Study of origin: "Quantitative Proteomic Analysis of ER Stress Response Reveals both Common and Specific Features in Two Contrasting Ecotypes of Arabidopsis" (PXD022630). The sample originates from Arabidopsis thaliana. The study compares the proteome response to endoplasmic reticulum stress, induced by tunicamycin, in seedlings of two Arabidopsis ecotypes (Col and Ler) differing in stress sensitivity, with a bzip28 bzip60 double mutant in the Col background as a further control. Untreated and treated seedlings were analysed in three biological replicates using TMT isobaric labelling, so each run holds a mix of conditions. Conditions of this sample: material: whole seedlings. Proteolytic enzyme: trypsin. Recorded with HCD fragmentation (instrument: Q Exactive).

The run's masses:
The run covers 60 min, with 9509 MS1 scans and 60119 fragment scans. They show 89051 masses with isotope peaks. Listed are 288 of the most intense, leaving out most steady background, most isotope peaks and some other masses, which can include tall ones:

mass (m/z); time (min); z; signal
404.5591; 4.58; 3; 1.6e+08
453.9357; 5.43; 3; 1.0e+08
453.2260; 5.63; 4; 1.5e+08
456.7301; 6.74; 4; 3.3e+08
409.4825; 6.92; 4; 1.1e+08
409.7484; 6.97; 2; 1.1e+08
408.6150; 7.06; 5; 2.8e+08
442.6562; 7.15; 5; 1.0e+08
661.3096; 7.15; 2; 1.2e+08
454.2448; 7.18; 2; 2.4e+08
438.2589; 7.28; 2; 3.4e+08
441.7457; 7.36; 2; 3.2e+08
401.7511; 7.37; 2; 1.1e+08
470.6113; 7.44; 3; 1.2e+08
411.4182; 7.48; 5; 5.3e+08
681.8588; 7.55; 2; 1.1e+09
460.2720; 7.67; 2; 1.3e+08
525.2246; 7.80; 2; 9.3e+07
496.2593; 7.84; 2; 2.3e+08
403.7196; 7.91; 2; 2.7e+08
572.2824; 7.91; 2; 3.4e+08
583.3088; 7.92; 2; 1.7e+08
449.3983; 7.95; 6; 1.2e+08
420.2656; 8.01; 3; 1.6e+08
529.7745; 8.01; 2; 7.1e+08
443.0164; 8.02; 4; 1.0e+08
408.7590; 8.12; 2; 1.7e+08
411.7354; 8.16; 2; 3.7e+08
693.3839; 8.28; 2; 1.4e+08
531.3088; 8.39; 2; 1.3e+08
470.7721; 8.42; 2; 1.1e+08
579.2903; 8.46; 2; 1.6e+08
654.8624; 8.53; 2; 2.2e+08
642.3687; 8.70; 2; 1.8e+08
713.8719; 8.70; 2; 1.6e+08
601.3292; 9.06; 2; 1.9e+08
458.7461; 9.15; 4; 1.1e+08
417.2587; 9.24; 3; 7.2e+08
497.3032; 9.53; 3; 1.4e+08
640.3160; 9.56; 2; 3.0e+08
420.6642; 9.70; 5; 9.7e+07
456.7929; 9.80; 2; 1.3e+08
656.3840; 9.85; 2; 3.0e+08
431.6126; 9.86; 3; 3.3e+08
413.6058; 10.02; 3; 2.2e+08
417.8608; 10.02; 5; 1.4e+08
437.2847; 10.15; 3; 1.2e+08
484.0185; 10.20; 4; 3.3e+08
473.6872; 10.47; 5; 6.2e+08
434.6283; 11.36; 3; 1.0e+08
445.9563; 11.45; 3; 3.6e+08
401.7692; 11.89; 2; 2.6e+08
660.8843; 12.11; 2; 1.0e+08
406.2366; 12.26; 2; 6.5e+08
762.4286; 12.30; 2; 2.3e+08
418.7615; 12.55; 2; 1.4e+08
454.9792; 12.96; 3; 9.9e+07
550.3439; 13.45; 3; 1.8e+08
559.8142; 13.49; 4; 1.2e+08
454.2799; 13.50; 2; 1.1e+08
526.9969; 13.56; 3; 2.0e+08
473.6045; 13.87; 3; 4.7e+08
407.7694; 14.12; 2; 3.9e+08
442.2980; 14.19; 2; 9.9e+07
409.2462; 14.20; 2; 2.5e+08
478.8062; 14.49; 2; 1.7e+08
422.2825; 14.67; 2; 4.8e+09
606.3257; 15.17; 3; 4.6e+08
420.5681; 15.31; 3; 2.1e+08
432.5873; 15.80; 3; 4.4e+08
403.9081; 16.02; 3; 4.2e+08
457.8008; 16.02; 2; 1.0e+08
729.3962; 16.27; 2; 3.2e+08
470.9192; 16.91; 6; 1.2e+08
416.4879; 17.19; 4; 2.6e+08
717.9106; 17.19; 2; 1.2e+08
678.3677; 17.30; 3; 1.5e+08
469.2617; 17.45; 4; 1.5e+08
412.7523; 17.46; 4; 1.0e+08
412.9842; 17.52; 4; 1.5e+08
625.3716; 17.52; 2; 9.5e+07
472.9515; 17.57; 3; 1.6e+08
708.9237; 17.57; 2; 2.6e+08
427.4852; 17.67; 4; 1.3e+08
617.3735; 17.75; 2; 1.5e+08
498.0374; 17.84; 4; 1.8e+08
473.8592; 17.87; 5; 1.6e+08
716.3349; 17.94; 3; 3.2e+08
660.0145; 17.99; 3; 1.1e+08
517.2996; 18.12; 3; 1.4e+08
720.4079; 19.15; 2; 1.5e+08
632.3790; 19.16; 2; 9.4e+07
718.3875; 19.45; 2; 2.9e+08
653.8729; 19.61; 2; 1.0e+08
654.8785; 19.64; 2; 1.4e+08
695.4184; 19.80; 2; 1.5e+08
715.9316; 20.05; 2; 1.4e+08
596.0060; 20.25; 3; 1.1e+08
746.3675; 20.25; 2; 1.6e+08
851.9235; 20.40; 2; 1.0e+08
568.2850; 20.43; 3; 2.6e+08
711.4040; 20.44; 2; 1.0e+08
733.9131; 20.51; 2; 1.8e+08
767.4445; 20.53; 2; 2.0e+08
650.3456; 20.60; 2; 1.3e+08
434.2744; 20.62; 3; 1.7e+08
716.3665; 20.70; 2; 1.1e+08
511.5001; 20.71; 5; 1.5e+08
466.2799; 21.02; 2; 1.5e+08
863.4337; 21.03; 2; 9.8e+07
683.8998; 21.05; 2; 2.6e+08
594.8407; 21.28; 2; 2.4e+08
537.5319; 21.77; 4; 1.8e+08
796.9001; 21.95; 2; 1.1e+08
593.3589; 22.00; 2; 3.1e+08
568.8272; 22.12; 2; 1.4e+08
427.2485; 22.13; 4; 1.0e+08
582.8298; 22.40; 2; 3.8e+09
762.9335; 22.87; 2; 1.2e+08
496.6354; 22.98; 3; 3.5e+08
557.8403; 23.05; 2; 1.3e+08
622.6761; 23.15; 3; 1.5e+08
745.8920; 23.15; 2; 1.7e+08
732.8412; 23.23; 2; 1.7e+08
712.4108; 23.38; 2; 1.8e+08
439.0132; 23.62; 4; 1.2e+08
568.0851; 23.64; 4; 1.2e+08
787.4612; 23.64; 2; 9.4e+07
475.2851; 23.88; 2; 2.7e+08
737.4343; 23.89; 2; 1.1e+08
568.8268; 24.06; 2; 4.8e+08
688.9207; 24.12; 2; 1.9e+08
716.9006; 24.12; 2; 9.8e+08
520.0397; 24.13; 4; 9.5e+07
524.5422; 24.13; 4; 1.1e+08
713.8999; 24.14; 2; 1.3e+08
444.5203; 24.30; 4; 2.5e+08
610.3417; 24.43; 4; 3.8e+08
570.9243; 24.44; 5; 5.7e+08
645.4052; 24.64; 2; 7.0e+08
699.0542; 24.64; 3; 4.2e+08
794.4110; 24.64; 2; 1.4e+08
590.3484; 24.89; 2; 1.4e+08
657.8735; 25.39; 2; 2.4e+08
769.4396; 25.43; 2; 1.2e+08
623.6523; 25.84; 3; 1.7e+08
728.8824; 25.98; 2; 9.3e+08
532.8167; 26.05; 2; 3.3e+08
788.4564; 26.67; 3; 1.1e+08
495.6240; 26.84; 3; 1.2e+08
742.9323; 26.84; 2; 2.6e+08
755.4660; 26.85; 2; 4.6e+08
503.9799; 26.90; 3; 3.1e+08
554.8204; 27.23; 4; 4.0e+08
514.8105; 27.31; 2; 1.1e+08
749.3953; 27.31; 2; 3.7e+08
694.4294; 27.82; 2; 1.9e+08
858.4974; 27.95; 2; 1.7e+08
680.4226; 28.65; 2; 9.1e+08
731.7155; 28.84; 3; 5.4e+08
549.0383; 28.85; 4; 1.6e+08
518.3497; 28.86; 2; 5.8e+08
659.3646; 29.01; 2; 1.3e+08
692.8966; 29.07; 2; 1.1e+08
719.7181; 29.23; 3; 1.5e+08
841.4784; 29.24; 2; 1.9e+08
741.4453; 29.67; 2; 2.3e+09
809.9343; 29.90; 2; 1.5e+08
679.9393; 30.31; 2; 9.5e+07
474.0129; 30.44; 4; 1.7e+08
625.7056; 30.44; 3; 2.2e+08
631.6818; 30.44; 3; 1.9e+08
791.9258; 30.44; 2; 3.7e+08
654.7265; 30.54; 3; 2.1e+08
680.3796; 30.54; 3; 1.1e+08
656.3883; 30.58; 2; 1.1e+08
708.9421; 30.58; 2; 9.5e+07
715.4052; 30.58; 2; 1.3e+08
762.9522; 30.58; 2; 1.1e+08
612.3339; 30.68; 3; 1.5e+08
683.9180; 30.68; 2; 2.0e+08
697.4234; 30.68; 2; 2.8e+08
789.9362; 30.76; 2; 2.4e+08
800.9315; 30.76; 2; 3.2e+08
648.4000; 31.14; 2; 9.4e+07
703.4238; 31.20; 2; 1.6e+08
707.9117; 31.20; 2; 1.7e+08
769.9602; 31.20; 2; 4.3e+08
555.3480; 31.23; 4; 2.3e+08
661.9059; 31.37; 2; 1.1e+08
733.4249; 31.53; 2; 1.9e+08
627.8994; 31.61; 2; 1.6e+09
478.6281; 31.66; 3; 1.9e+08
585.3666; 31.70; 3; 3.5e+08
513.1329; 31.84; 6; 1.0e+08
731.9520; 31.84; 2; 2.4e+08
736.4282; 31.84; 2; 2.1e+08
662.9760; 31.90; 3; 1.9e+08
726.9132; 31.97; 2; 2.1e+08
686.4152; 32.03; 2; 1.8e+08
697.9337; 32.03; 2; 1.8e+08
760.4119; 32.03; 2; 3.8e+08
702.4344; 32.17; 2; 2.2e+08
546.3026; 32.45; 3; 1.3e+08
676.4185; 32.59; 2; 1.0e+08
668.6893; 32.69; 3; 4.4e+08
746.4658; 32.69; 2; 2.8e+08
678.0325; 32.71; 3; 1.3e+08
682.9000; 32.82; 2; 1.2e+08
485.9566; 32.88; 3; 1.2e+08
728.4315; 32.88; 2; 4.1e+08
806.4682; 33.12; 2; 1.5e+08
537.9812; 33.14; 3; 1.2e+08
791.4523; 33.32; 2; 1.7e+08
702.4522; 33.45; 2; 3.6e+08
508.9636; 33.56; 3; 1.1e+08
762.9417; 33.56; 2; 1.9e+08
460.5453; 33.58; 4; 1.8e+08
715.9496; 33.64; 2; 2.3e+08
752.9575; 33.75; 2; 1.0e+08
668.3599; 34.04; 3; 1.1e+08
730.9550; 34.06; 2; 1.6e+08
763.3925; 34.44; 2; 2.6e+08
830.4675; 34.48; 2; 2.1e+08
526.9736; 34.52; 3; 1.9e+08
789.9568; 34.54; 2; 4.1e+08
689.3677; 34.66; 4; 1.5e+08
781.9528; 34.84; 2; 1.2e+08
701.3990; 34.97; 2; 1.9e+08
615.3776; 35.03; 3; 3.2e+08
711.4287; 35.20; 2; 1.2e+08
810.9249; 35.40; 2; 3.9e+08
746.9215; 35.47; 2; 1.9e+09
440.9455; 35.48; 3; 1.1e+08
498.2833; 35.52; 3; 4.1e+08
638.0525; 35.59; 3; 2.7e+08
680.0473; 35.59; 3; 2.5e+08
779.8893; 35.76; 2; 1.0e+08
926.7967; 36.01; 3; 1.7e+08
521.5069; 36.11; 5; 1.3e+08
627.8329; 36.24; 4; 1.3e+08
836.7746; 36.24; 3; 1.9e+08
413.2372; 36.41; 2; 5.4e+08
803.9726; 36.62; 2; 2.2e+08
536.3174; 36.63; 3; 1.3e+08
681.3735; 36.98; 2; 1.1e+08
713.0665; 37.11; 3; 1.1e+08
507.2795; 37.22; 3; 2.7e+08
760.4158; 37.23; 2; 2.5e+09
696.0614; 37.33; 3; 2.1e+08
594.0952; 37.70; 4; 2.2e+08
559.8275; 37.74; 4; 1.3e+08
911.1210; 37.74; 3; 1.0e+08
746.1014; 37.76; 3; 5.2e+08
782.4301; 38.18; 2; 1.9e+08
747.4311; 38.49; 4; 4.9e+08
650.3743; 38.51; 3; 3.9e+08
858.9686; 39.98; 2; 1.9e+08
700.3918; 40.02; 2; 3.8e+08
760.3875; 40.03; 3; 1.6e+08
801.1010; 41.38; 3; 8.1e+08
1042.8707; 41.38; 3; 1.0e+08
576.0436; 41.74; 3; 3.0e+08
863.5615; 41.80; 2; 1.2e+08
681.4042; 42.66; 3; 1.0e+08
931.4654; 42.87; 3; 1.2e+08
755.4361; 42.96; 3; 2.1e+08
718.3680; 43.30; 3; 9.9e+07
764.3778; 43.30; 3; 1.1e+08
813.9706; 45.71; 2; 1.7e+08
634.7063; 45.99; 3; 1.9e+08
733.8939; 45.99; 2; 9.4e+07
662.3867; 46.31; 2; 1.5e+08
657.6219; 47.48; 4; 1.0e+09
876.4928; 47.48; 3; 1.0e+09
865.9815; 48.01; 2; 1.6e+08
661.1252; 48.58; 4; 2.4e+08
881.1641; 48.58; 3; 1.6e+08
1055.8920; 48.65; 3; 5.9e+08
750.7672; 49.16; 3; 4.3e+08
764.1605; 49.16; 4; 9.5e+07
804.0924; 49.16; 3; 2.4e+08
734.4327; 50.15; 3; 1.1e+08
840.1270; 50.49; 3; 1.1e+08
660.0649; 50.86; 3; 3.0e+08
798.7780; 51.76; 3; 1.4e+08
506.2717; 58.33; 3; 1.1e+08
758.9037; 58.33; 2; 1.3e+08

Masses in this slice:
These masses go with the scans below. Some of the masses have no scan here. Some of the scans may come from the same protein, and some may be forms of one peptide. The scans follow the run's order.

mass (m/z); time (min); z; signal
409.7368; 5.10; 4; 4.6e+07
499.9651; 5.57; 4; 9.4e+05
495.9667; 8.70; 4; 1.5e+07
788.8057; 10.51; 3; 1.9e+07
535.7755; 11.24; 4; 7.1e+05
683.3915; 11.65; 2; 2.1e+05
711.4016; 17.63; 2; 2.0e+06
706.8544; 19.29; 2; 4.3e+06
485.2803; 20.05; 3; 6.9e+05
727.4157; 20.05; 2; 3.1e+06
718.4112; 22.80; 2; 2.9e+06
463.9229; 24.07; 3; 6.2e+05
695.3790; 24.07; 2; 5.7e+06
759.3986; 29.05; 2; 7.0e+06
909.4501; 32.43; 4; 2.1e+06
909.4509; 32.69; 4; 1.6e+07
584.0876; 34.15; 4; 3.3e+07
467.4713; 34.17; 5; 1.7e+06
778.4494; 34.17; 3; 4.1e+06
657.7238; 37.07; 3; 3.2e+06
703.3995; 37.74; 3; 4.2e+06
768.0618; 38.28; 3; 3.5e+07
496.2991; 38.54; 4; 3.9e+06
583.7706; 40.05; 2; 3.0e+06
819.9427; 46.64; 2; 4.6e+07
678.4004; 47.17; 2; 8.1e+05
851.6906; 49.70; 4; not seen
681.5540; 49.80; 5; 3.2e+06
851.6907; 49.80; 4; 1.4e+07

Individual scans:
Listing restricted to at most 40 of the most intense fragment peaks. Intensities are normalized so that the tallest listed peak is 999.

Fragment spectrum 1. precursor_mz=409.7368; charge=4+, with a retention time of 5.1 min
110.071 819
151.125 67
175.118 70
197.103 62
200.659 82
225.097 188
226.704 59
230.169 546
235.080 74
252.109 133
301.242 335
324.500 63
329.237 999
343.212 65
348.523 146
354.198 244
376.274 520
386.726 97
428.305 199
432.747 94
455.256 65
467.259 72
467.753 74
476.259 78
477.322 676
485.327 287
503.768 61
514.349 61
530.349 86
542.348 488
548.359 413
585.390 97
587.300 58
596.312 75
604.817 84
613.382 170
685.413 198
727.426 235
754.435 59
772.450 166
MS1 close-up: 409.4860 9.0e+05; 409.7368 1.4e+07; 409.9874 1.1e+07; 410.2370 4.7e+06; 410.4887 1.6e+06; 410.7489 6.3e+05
Ranking:
#1 [+229.1629]-VVGGANHSHATK[+229.1629] [confident]
Peak labels: 110.071 (H immonium), 197.103 (internal HS-CO), 225.097 (internal HS), 230.169 (whole tag), 252.109 (internal NH), 301.242 (a1), 329.237 (b1), 343.212 (y4++), 376.274 (y1), 386.726 (y5++), 428.305 (b2), 432.747 (b7++), 455.256 (y6++), 467.259 (b8-H2O++), 467.753 (b8-NH3++), 476.259 (b8++), 477.322 (y2), 485.327 (b3), 503.768 (y7-NH3++), 514.349 (a4), 530.349 (y3-H2O), 542.348 (b4), 548.359 (y3), 585.390 (a5), 604.817 (y10++), 613.382 (b5), 685.413 (y4), 727.426 (b6), 754.435 (y5-H2O), 772.450 (y5)

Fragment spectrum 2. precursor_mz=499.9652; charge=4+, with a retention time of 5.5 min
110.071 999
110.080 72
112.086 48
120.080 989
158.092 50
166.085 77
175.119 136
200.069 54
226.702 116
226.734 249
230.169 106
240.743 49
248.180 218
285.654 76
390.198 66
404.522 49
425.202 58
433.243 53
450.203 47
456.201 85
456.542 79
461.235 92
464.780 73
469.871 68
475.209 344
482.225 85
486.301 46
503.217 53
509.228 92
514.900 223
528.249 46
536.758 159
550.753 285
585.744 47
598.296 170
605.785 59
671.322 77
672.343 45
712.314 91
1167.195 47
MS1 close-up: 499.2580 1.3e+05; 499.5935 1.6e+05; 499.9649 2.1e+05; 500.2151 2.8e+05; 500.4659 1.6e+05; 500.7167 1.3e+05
Ranking:
#1 [+229.1629]-C[+57.0215]AHHNNHHEGFM[+15.9949]NF [confident]
Peak labels: 110.071 (H immonium), 120.080 (F immonium), 166.085 (y1), 230.169 (whole tag), 390.198 (b1), 425.202 (b5++), 433.243 (a2), 456.201 (b9+++), 456.542 (b9+++ isotope), 461.235 (b2), 475.209 (b10+++), 482.225 (b6++), 550.753 (b7++), 598.296 (b3), 712.314 (b10++)

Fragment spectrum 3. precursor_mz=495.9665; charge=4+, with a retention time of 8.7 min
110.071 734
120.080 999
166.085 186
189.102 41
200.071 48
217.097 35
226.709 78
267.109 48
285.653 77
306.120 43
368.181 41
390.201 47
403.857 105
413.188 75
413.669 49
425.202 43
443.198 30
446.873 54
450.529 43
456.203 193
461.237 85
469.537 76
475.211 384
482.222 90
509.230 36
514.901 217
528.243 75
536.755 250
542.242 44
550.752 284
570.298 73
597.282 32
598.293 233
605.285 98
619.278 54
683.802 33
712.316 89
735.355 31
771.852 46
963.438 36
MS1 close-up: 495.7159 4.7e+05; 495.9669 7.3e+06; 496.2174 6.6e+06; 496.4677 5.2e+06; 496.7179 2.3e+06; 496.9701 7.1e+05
Relative to scan 2, the neutral mass is about 15.99 Da lighter. The peaks in common include scan 2's b3, b5++, b6++, b7++, b9+++, b10++, b10+++ and y1.
Ranking:
#1 [+229.1629]-C[+57.0215]AHHNNHHEGFMNF [confident]
Peak labels: 110.071 (H immonium), 120.080 (F immonium), 166.085 (y1), 267.109 (internal HE), 368.181 (b4++), 390.201 (b1), 413.188 (b8+++), 425.202 (b5++), 456.203 (b9+++), 461.237 (b2), 475.211 (b10+++), 482.222 (b6++), 542.242 (b7-NH3++), 550.752 (b7++), 570.298 (a3), 598.293 (b3), 619.278 (b8++), 683.802 (b9++), 712.316 (b10++), 735.355 (b4), 963.438 (b6)

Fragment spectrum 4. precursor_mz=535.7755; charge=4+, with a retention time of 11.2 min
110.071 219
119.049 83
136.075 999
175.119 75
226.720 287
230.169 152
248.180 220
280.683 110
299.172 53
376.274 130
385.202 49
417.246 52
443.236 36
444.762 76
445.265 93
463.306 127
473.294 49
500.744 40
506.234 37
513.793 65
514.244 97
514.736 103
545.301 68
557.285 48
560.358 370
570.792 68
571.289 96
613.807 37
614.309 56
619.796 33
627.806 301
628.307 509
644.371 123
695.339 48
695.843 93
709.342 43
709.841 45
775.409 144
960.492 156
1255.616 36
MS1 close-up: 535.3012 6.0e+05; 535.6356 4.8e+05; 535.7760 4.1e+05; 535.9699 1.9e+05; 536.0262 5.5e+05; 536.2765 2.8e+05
Ranking:
#1 [+229.1629]-MHRDEEINYYPSK[+229.1629] [confident]
Peak labels: 110.071 (H immonium), 136.075 (Y immonium), 230.169 (whole tag), 280.683 (y3++), 376.274 (y1), 385.202 (b4++), 463.306 (y2), 514.244 (b6++), 560.358 (y3), 627.806 (b8++), 709.342 (b9++), 709.841 (b9++ isotope)

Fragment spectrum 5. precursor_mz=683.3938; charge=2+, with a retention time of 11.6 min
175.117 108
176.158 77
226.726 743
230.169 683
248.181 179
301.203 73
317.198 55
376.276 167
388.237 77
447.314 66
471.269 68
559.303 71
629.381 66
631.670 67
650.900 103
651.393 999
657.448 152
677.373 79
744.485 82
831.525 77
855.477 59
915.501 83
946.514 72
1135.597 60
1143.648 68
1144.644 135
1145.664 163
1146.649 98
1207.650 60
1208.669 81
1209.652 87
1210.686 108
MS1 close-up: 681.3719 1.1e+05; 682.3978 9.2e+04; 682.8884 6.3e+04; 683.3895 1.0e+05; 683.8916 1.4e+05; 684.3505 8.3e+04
Ranking:
#1 [+229.1629]-SAM[+15.9949]SSPLAK[+229.1629] [fairly confident]
Peak labels: 230.169 (whole tag), 317.198 (b1), 376.276 (y1), 388.237 (b2), 447.314 (y2), 651.393 (precursor-CH4SO++), 657.448 (y4), 744.485 (y5), 831.525 (y6), 855.477 (b7-CH4SO)

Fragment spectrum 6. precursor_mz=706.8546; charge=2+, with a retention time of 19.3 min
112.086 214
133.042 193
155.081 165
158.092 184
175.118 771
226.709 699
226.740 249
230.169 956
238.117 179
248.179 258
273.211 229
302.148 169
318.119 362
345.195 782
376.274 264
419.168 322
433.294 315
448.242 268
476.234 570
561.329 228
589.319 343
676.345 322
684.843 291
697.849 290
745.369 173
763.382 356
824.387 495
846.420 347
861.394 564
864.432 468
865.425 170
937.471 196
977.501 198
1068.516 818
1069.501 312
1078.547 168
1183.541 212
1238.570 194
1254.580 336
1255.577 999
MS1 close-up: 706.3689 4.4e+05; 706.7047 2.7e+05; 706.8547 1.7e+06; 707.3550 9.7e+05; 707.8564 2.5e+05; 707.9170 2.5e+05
Ranking:
#1 [+229.1629]-DMISSTLTC[+57.0215]R [confident]
Peak labels: 112.086 (R-NH3 immonium), 133.042 (C(cam) immonium), 158.092 (y1-NH3), 175.118 (y1), 230.169 (whole tag), 318.119 (y2-NH3), 345.195 (b1), 419.168 (y3-NH3), 448.242 (a2), 476.234 (b2), 561.329 (a3), 589.319 (b3), 676.345 (b4), 697.849 (precursor-H2O++), 745.369 (b5-H2O), 763.382 (b5), 824.387 (y7), 846.420 (b6-H2O), 864.432 (b6), 865.425 (b6 isotope), 937.471 (y8), 977.501 (b7), 1068.516 (y9), 1078.547 (b8), 1238.570 (b9)

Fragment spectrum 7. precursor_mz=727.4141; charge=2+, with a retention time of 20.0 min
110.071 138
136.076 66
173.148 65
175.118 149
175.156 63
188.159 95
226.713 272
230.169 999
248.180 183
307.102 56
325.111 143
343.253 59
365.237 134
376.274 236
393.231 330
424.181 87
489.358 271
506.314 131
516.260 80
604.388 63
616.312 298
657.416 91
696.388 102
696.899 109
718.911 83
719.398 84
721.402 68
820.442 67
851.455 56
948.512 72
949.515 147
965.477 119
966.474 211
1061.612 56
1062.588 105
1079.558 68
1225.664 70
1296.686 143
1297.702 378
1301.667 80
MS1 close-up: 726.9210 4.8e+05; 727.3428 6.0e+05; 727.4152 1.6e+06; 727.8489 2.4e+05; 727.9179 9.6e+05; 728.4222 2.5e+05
Ranking:
#1 [+229.1629]-YITNEDLK[+229.1629] [confident]
Peak labels: 136.076 (Y immonium), 230.169 (whole tag), 365.237 (a1), 376.274 (y1), 393.231 (b1), 489.358 (y2), 506.314 (b2), 604.388 (y3), 718.911 (precursor-NH3++), 721.402 (b4), 948.512 (y6), 965.477 (b6), 1061.612 (y7)

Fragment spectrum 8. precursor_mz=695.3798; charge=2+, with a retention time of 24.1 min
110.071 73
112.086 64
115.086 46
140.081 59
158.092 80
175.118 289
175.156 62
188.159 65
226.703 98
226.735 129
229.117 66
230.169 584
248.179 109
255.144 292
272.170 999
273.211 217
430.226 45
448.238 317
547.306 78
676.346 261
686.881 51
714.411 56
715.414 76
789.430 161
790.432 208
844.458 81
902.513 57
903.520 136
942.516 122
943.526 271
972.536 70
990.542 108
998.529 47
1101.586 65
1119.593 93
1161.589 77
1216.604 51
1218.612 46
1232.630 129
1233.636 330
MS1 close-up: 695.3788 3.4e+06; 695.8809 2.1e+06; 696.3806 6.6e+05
Ranking:
#1 [+229.1629]-W[+31.9898]VEILSEPR [fairly confident]
Peak labels: 112.086 (R-NH3 immonium), 158.092 (y1-NH3), 175.118 (y1), 229.117 (internal VE), 230.169 (whole tag), 255.144 (y2-NH3), 272.170 (y2), 448.238 (b1), 547.306 (b2), 676.346 (b3), 714.411 (y6), 789.430 (b4), 902.513 (b5), 942.516 (y8)

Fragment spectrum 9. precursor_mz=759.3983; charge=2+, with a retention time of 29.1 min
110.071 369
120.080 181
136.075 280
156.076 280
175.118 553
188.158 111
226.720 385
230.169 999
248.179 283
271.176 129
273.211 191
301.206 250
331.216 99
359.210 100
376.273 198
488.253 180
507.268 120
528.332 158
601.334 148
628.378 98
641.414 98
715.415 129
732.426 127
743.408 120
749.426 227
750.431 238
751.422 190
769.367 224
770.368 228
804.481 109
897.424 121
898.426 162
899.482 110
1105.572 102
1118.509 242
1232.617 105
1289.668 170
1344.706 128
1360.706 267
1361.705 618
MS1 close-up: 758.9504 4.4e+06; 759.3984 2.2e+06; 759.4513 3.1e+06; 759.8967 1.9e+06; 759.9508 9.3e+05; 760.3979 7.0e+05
Ranking:
#1 [+229.1629]-GGYFDQYGIIR [fairly confident]
Peak labels: 120.080 (F immonium), 136.075 (Y immonium), 175.118 (y1), 230.169 (whole tag), 271.176 (y2-NH3), 507.268 (b3), 749.426 (y6), 769.367 (b5), 897.424 (b6)

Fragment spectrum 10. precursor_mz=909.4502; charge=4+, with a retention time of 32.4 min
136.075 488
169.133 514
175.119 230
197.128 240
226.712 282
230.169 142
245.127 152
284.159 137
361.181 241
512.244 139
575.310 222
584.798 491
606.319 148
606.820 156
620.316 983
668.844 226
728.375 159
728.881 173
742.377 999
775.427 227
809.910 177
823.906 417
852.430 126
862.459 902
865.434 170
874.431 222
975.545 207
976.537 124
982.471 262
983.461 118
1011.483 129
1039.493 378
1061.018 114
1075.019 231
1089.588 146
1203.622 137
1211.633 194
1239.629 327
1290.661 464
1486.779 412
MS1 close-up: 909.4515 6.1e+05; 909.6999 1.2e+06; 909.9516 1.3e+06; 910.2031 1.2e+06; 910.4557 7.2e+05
Ranking:
#1 [+229.1629]-YRPSSAYNAPFYTTN[+0.9840]GGAPVSNNISSLTIGER [fairly confident]
Peak labels: 136.075 (Y immonium), 169.133 (internal PV-CO), 175.119 (y1), 197.128 (internal PV), 230.169 (whole tag), 245.127 (internal PF), 284.159 (internal PVS), 361.181 (y3), 512.244 (internal PVSNN), 575.310 (y5), 584.798 (b8++), 620.316 (b9++), 668.844 (b10++), 742.377 (b11++), 775.427 (y7), 823.906 (b12++), 862.459 (y8), 865.434 (b13-H2O++), 874.431 (b13++), 975.545 (y9), 976.537 (y9 isotope), 982.471 (b15++), 1039.493 (b17++), 1075.019 (b18++), 1089.588 (y10), 1203.622 (y11), 1211.633 (a9), 1239.629 (b9), 1290.661 (y12), 1486.779 (y14)

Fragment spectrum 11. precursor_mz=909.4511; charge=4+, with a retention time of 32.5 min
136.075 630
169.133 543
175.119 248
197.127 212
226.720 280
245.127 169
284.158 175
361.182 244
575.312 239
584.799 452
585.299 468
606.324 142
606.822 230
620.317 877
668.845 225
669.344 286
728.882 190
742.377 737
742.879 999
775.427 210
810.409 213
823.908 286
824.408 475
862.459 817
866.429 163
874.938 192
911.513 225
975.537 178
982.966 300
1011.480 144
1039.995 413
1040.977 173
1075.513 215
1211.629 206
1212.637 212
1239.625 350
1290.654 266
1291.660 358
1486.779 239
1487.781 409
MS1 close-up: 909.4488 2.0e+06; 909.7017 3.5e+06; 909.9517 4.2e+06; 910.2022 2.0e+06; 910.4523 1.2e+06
Same precursor as scan 10 and at about the same time. Recurring here: that scan's y1, y3, y5, y7, y8, y9, y12 and y14.
Ranking:
#1 [+229.1629]-YRPSSAYNAPFYTTN[+0.9840]GGAPVSNNISSLTIGER [tentative]
#2 [+229.1629]-YRPSSAYNAPFYTTNGGAPVSNN[+0.9840]ISSLTIGER [doubtful]
The doubt is over which residue is modified.
Peak labels for the first candidate: 136.075 (Y immonium), 169.133 (internal PV-CO), 175.119 (y1), 197.127 (internal PV), 245.127 (internal PF), 284.158 (internal PVS), 361.182 (y3), 575.312 (y5), 584.799 (b8++), 585.299 (b8++ isotope), 620.317 (b9++), 668.845 (b10++), 669.344 (b10++ isotope), 742.377 (b11++), 742.879 (b11++ isotope), 775.427 (y7), 823.908 (b12++), 824.408 (b12++ isotope), 862.459 (y8), 975.537 (y9), 1211.629 (a9), 1212.637 (a9 isotope), 1239.625 (b9), 1290.654 (y12), 1291.660 (y12 isotope), 1486.779 (y14), 1487.781 (y14 isotope)

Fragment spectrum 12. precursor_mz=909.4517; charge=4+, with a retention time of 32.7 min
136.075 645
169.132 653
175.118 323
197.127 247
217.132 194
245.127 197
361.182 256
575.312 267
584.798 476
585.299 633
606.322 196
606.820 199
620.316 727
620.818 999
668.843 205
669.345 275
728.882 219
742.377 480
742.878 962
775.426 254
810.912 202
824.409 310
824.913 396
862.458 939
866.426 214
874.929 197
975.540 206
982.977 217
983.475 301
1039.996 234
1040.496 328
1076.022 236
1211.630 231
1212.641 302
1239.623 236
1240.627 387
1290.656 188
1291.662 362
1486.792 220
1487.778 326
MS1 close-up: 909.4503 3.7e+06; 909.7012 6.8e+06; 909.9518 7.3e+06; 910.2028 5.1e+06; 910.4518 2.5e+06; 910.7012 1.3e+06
The same precursor as scan 10 and at about the same time. A modification may sit on another residue here, which would move the fragments between the two sites. Recurring here: scan 10's y1, y3, y5, y7, y8, y9, y12 and y14.
Ranking:
#1 [+229.1629]-YRPSSAYN[+0.9840]APFYTTNGGAPVSNNISSLTIGER [tentative]
#2 [+229.1629]-YRPSSAYNAPFYTTN[+0.9840]GGAPVSNNISSLTIGER [doubtful]
The doubt is over which residue is modified.
Peak labels for the first candidate: 136.075 (Y immonium), 169.132 (internal PV-CO), 175.118 (y1), 197.127 (internal PV), 217.132 (internal PF-CO), 245.127 (internal PF), 361.182 (y3), 575.312 (y5), 585.299 (b8++), 620.818 (b9++), 669.345 (b10++), 742.878 (b11++), 775.426 (y7), 824.409 (b12++), 824.913 (b12++ isotope), 862.458 (y8), 866.426 (b13-NH3++), 874.929 (b13++), 975.540 (y9), 1076.022 (y21++), 1240.627 (b9), 1290.656 (y12), 1486.792 (y14), 1487.778 (y14 isotope)

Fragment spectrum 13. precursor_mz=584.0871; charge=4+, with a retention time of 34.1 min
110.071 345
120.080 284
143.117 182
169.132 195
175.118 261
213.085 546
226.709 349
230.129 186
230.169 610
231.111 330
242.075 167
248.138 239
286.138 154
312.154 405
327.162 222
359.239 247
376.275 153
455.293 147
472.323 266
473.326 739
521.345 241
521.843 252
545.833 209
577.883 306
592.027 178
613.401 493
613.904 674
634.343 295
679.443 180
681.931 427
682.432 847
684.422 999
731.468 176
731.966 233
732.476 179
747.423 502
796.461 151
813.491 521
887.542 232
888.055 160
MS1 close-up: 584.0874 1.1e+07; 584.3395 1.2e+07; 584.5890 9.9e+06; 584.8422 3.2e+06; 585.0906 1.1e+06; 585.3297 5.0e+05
Ranking:
#1 DGIQFPDVVHALK[+229.1629]PNPK[+229.1629] [confident]
Peak labels: 110.071 (H immonium), 120.080 (F immonium), 230.169 (whole tag), 286.138 (b3), 312.154 (internal PDV), 376.275 (y1), 473.326 (y2), 521.345 (y5++), 521.843 (y5++ isotope), 577.883 (y6++), 613.401 (y7++), 613.904 (y7++ isotope), 679.443 (internal HALK[+229.1629]), 681.931 (y8++), 682.432 (internal LK[+229.1629]PN), 684.422 (y4), 731.468 (y9++), 731.966 (y9++ isotope), 732.476 (y9++ 2nd isotope)

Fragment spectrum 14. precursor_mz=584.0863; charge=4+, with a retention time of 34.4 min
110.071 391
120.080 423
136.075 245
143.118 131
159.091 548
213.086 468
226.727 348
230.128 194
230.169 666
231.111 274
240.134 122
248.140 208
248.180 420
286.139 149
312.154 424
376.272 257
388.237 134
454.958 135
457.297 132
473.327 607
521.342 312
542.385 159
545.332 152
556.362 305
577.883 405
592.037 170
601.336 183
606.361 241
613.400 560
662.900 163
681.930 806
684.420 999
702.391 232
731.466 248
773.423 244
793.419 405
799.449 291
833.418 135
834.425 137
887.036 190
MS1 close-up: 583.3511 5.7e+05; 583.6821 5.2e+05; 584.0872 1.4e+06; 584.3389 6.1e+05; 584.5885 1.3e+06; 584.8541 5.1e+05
Same precursor as scan 13 and at about the same time. Recurring here: scan 13's y1, y2, y4, y5++, y6++, y7++, y8++ and y9++.
Ranking:
#1 DGIQFPDVVHALK[+229.1629]PNPK[+229.1629] [confident]
Peak labels: 110.071 (H immonium), 120.080 (F immonium), 213.086 (internal PD), 230.169 (whole tag), 286.139 (b3), 312.154 (internal PDV), 376.272 (y1), 454.958 (y8+++), 473.327 (y2), 521.342 (y5++), 542.385 (internal ALK[+229.1629]), 577.883 (y6++), 613.400 (y7++), 681.930 (y8++), 684.420 (y4), 731.466 (y9++), 887.036 (y12++)

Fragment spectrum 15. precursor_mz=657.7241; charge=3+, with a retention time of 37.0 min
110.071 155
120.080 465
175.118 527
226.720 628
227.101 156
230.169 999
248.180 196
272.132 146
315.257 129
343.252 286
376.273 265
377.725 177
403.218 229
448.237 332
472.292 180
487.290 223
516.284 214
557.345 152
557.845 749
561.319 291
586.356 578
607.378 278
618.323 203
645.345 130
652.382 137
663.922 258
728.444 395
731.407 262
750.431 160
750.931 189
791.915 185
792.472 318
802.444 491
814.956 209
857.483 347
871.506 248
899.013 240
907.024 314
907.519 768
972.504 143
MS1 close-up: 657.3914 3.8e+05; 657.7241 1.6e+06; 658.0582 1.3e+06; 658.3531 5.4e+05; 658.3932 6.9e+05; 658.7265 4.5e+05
Ranking:
#1 [+229.1629]-LEGLK[+229.1629]DVIEQVNR [confident]
Peak labels: 175.118 (y1), 230.169 (whole tag), 272.132 (y2-NH3), 315.257 (a1), 343.252 (b1), 472.292 (b2), 516.284 (y4), 557.845 (b6++), 607.378 (b7++), 663.922 (b8++), 728.444 (b9++), 750.431 (y11++), 750.931 (y11++ isotope), 792.472 (b10++), 814.956 (y12++), 857.483 (y7), 899.013 (b12++), 972.504 (y8)

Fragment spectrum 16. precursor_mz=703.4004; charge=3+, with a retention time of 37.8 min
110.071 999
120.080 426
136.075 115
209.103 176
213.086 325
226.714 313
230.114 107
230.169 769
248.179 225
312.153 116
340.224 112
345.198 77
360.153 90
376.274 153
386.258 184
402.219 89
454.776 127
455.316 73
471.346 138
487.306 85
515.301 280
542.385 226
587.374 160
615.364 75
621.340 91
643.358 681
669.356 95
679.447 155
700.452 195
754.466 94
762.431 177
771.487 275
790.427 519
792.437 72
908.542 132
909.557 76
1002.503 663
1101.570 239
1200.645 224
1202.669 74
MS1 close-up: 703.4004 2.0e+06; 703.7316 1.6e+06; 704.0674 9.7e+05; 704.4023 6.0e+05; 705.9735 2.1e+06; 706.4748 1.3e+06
Ranking:
#1 [+229.1629]-DGIQFPDVVHALK[+229.1629]PN [confident]
Peak labels: 110.071 (H immonium), 120.080 (F immonium), 209.103 (internal HA), 213.086 (y2-NH3), 230.114 (y2), 230.169 (whole tag), 312.153 (internal PDV), 345.198 (b1), 360.153 (internal FPD), 402.219 (b2), 454.776 (y6++), 455.316 (internal K[+229.1629]P), 471.346 (internal LK[+229.1629]), 487.306 (a3), 515.301 (b3), 542.385 (internal ALK[+229.1629]), 587.374 (y3), 615.364 (a4), 643.358 (b4), 669.356 (b10++), 679.447 (internal HALK[+229.1629]), 700.452 (y4), 754.466 (y5-NH3), 762.431 (a5), 771.487 (y5), 790.427 (b5), 908.542 (y6), 909.557 (y6 isotope), 1002.503 (b7), 1101.570 (b8), 1200.645 (b9)

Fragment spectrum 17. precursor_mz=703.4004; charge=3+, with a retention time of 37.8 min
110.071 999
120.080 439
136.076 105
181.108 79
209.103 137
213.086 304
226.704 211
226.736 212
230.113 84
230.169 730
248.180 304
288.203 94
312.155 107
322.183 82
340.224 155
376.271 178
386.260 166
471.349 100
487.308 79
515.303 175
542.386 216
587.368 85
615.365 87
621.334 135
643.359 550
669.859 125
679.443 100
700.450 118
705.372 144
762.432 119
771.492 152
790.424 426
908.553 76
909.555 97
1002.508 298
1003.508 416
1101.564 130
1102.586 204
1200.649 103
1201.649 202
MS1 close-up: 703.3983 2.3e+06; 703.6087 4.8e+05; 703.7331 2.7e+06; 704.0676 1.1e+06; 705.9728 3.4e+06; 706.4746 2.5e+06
The same precursor as scan 16 and at about the same time. Shared peaks include that scan's b7, b8, b9, y2, y3, y4, y5 and y6.
Ranking:
#1 [+229.1629]-DGIQFPDVVHALK[+229.1629]PN [confident]
Peak labels: 110.071 (H immonium), 120.080 (F immonium), 181.108 (internal HA-CO), 209.103 (internal HA), 213.086 (y2-NH3), 230.113 (y2), 230.169 (whole tag), 312.155 (internal PDV), 322.183 (internal HAL), 471.349 (internal LK[+229.1629]), 487.308 (a3), 515.303 (b3), 542.386 (internal ALK[+229.1629]), 587.368 (y3), 615.365 (a4), 643.359 (b4), 679.443 (internal HALK[+229.1629]), 700.450 (y4), 762.432 (a5), 771.492 (y5), 790.424 (b5), 908.553 (y6), 1002.508 (b7), 1101.564 (b8), 1200.649 (b9)

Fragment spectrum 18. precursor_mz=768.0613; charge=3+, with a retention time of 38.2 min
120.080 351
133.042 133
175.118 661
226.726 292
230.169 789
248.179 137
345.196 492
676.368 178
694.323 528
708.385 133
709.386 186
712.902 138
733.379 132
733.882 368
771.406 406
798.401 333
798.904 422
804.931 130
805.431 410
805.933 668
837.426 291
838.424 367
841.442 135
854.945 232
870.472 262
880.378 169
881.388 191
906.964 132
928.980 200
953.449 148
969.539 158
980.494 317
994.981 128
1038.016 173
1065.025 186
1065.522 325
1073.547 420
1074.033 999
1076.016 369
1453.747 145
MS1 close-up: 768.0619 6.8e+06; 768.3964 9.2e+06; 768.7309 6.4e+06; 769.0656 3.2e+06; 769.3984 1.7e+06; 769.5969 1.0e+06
Ranking:
#1 [+229.1629]-DFSDGELK[+229.1629]DELFC[+57.0215]IR [fairly confident]
Peak labels: 120.080 (F immonium), 133.042 (C(cam) immonium), 175.118 (y1), 230.169 (whole tag), 345.196 (b1), 694.323 (b4), 708.385 (y5), 733.379 (b9++), 804.931 (y11++), 837.426 (y6), 880.378 (b6)

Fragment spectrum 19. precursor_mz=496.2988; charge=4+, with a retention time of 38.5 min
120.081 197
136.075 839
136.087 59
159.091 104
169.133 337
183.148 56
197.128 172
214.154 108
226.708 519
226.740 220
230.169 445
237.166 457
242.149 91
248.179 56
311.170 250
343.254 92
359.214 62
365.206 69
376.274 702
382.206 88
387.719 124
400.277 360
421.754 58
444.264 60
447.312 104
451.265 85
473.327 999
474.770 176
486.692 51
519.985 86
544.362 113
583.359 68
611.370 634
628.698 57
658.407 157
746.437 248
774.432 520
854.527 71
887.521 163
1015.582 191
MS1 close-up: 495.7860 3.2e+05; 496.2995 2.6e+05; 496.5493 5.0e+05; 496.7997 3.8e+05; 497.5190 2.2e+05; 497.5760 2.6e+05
Ranking:
#1 [+229.1629]-LGPNYLQLPVNAPK[+229.1629] [confident]
Peak labels: 136.075 (Y immonium), 169.133 (internal PV-CO), 197.128 (internal PV), 214.154 (internal LQ-CO), 230.169 (whole tag), 237.166 (y2++), 242.149 (internal LQ), 311.170 (internal PVN), 343.254 (b1), 376.274 (y1), 382.206 (internal PVNA), 400.277 (b2), 473.327 (y2), 544.362 (y3), 611.370 (b4), 658.407 (y4), 746.437 (a5), 774.432 (b5), 854.527 (y6), 887.521 (b6), 1015.582 (b7)

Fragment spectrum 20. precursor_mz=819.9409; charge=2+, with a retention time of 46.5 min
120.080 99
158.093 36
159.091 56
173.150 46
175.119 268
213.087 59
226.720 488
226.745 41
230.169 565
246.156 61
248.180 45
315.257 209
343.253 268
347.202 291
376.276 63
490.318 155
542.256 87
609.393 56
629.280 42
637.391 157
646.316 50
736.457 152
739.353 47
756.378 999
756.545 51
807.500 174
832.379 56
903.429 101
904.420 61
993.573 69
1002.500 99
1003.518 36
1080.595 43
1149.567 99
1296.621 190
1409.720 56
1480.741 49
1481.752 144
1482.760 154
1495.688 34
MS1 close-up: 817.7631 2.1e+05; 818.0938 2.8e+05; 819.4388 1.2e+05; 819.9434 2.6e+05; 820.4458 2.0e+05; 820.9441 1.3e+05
Ranking:
#1 [+229.1629]-IFFVAWSPDTAR [confident]
Peak labels: 120.080 (F immonium), 158.093 (y1-NH3), 159.091 (W immonium), 175.119 (y1), 213.087 (internal PD), 230.169 (whole tag), 246.156 (y2), 315.257 (a1), 343.253 (b1), 347.202 (y3), 490.318 (b2), 542.256 (y5-NH3), 609.393 (a3), 629.280 (y6-NH3), 637.391 (b3), 646.316 (y6), 736.457 (b4), 807.500 (b5), 832.379 (y7), 903.429 (y8), 904.420 (y8 isotope), 993.573 (b6), 1002.500 (y9), 1003.518 (y9 isotope), 1080.595 (b7), 1149.567 (y10), 1296.621 (y11)

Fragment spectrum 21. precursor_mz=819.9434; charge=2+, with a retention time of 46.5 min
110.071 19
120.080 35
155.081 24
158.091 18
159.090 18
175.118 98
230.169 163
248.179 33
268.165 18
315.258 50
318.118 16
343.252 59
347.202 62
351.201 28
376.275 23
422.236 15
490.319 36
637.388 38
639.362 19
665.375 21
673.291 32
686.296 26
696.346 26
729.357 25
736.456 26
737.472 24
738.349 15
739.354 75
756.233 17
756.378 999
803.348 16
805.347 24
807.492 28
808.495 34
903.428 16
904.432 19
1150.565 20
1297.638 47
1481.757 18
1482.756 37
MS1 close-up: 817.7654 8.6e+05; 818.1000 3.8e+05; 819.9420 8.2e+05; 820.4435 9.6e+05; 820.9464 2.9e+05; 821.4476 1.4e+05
Same precursor as scan 20 and at about the same time. Shared peaks include scan 20's b1, b2, b3, b4, b5, y1, y3 and y8.
Ranking:
#1 [+229.1629]-IFFVAWSPDTAR [confident]
Peak labels: 120.080 (F immonium), 158.091 (y1-NH3), 159.090 (W immonium), 175.118 (y1), 230.169 (whole tag), 315.258 (a1), 343.252 (b1), 347.202 (y3), 490.319 (b2), 637.388 (b3), 736.456 (b4), 737.472 (b4 isotope), 807.492 (b5), 903.428 (y8)

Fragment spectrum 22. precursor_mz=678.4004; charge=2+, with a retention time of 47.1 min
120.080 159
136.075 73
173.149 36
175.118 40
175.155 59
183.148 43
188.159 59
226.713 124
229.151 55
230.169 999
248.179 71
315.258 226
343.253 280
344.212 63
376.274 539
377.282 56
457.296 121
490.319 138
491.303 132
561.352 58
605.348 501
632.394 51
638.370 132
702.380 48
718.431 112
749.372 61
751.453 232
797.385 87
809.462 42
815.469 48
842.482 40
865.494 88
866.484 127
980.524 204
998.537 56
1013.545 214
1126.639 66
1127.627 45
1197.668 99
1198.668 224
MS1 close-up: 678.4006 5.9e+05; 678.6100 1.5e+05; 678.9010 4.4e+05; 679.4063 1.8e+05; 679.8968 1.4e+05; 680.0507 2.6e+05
Ranking:
#1 [+229.1629]-IFDLFDK[+229.1629] [tentative]
#2 [+229.1629]-LFDLFDK[+229.1629] [tentative]
Leucine and isoleucine cannot be told apart here.
Peak labels for the first candidate: 120.080 (F immonium), 230.169 (whole tag), 315.258 (a1), 343.253 (b1), 376.274 (y1), 377.282 (y1 isotope), 490.319 (b2), 491.303 (y2), 605.348 (b3), 638.370 (y3), 718.431 (b4), 751.453 (y4), 865.494 (b5), 866.484 (y5), 980.524 (b6), 1013.545 (y6)

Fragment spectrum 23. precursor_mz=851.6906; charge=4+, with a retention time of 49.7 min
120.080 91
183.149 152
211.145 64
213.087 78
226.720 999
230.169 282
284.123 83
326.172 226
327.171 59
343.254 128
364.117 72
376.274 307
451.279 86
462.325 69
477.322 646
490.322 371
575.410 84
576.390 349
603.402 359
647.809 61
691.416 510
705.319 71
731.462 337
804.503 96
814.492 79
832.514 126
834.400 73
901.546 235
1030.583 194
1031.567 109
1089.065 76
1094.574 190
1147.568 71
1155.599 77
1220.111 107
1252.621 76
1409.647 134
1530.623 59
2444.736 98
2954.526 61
Ranking:
#1 [+229.1629]-LFIQTM[+15.9949]DPADEDK[+229.1629]FDFDPLDVTK[+229.1629] [confident]
Peak labels: 120.080 (F immonium), 183.149 (internal PL-CO), 211.145 (internal PL), 213.087 (internal DP), 230.169 (whole tag), 284.123 (internal DPA), 326.172 (internal DPL), 327.171 (internal DPL isotope), 343.254 (b1), 364.117 (internal TM[+15.9949]D), 376.274 (y1), 451.279 (y6++), 462.325 (a2), 477.322 (y2), 490.322 (b2), 575.410 (a3), 576.390 (y3), 603.402 (b3), 691.416 (y4), 731.462 (b4), 804.503 (y5), 814.492 (b5-H2O), 832.514 (b5), 901.546 (y6), 1030.583 (b7-CH4SO), 1094.574 (b7), 1155.599 (y16++)

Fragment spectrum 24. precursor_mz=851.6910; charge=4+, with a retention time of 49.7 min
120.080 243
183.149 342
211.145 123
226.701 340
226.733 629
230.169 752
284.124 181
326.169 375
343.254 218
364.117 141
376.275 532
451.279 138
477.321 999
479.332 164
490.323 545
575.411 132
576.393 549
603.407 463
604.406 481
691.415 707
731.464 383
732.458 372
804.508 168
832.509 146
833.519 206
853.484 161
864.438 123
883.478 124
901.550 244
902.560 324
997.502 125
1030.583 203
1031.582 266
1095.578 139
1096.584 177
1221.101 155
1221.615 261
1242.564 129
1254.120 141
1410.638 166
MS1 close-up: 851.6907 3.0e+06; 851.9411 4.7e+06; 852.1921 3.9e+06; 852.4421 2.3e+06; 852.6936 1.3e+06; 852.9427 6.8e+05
Same precursor as scan 23 and at about the same time. Recurring here: that scan's b5, y1, y2, y3, y4, y5, y6 and y6++.
Ranking:
#1 [+229.1629]-LFIQTM[+15.9949]DPADEDK[+229.1629]FDFDPLDVTK[+229.1629] [confident]
Peak labels: 120.080 (F immonium), 183.149 (internal PL-CO), 211.145 (internal PL), 230.169 (whole tag), 284.124 (internal DPA), 326.169 (internal DPL), 343.254 (b1), 364.117 (internal TM[+15.9949]D), 376.275 (y1), 451.279 (y6++), 477.321 (y2), 490.323 (b2), 575.411 (a3), 576.393 (y3), 603.407 (b3), 691.415 (y4), 731.464 (b4), 804.508 (y5), 832.509 (b5), 883.478 (y11-NH3++), 901.550 (y6), 1030.583 (b7-CH4SO)

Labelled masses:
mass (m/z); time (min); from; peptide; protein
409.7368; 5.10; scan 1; [+229.1629]-VVGGANHSHATK[+229.1629]; CAT3
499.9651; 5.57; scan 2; [+229.1629]-C[+57.0215]AHHNNHHEGFM[+15.9949]NF; CAT3 (or a close relative)
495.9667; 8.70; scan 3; [+229.1629]-C[+57.0215]AHHNNHHEGFMNF; CAT3 (or a close relative)
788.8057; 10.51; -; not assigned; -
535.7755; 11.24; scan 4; [+229.1629]-MHRDEEINYYPSK[+229.1629]; CAT3
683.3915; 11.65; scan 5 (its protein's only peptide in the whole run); [+229.1629]-SAM[+15.9949]SSPLAK[+229.1629]; NIFU5 (rests on one peptide)
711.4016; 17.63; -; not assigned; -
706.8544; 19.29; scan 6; [+229.1629]-DMISSTLTC[+57.0215]R; G6PD1
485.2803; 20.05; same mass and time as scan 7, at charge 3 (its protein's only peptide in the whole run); [+229.1629]-YITNEDLK[+229.1629]; SLD1 (rests on one peptide)
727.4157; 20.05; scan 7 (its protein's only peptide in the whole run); [+229.1629]-YITNEDLK[+229.1629]; SLD1 (rests on one peptide)
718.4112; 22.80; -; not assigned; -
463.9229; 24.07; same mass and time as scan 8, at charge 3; [+229.1629]-W[+31.9898]VEILSEPR; CAT3
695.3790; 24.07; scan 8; [+229.1629]-W[+31.9898]VEILSEPR; CAT3
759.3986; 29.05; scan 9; [+229.1629]-GGYFDQYGIIR; G6PD1
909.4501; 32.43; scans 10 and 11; [+229.1629]-YRPSSAYNAPFYTTN[+0.9840]GGAPVSNNISSLTIGER; CAT3
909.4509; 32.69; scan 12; [+229.1629]-YRPSSAYN[+0.9840]APFYTTNGGAPVSNNISSLTIGER (uncertain); CAT3, if the peptide is right
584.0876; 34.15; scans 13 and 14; DGIQFPDVVHALK[+229.1629]PNPK[+229.1629]; CAT3
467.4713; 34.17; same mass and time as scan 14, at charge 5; DGIQFPDVVHALK[+229.1629]PNPK[+229.1629]; CAT3
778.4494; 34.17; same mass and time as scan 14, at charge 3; DGIQFPDVVHALK[+229.1629]PNPK[+229.1629]; CAT3
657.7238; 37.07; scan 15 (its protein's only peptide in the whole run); [+229.1629]-LEGLK[+229.1629]DVIEQVNR; GET3A (rests on one peptide)
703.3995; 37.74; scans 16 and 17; [+229.1629]-DGIQFPDVVHALK[+229.1629]PN; CAT3
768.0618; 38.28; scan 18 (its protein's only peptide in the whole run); [+229.1629]-DFSDGELK[+229.1629]DELFC[+57.0215]IR; RANBP1B (or a close relative) (rests on one peptide)
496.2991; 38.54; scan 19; [+229.1629]-LGPNYLQLPVNAPK[+229.1629]; CAT3 (or a close relative)
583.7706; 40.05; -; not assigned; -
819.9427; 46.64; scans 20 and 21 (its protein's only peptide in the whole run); [+229.1629]-IFFVAWSPDTAR; ADF3 (rests on one peptide)
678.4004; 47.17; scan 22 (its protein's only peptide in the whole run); [+229.1629]-IFDLFDK[+229.1629] (I or L uncertain); CML42 (rests on one peptide)
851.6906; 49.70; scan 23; [+229.1629]-LFIQTM[+15.9949]DPADEDK[+229.1629]FDFDPLDVTK[+229.1629]; CAT3
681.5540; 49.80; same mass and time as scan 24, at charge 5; [+229.1629]-LFIQTM[+15.9949]DPADEDK[+229.1629]FDFDPLDVTK[+229.1629]; CAT3
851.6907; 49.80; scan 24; [+229.1629]-LFIQTM[+15.9949]DPADEDK[+229.1629]FDFDPLDVTK[+229.1629]; CAT3

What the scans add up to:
- Scans 1, 2, 3, 4, 8, 10, 13, 14, 16, 17, 19, 23 and 24: 9 peptides of Catalase-3 (CAT3, Q42547). These scans cover residues 6-37, 147-163, 242-253, 269-291, 356-396 and 450-458 of its 492 residues. 2 of the peptides could also come from a close relative. Scans 11 and 12 may belong here too.
- Scans 6 and 9: 2 peptides of Glucose-6-phosphate 1-dehydrogenase 1, chloroplastic (G6PD1, Q43727). These scans cover residues 141-150 and 310-320 of its 576 residues.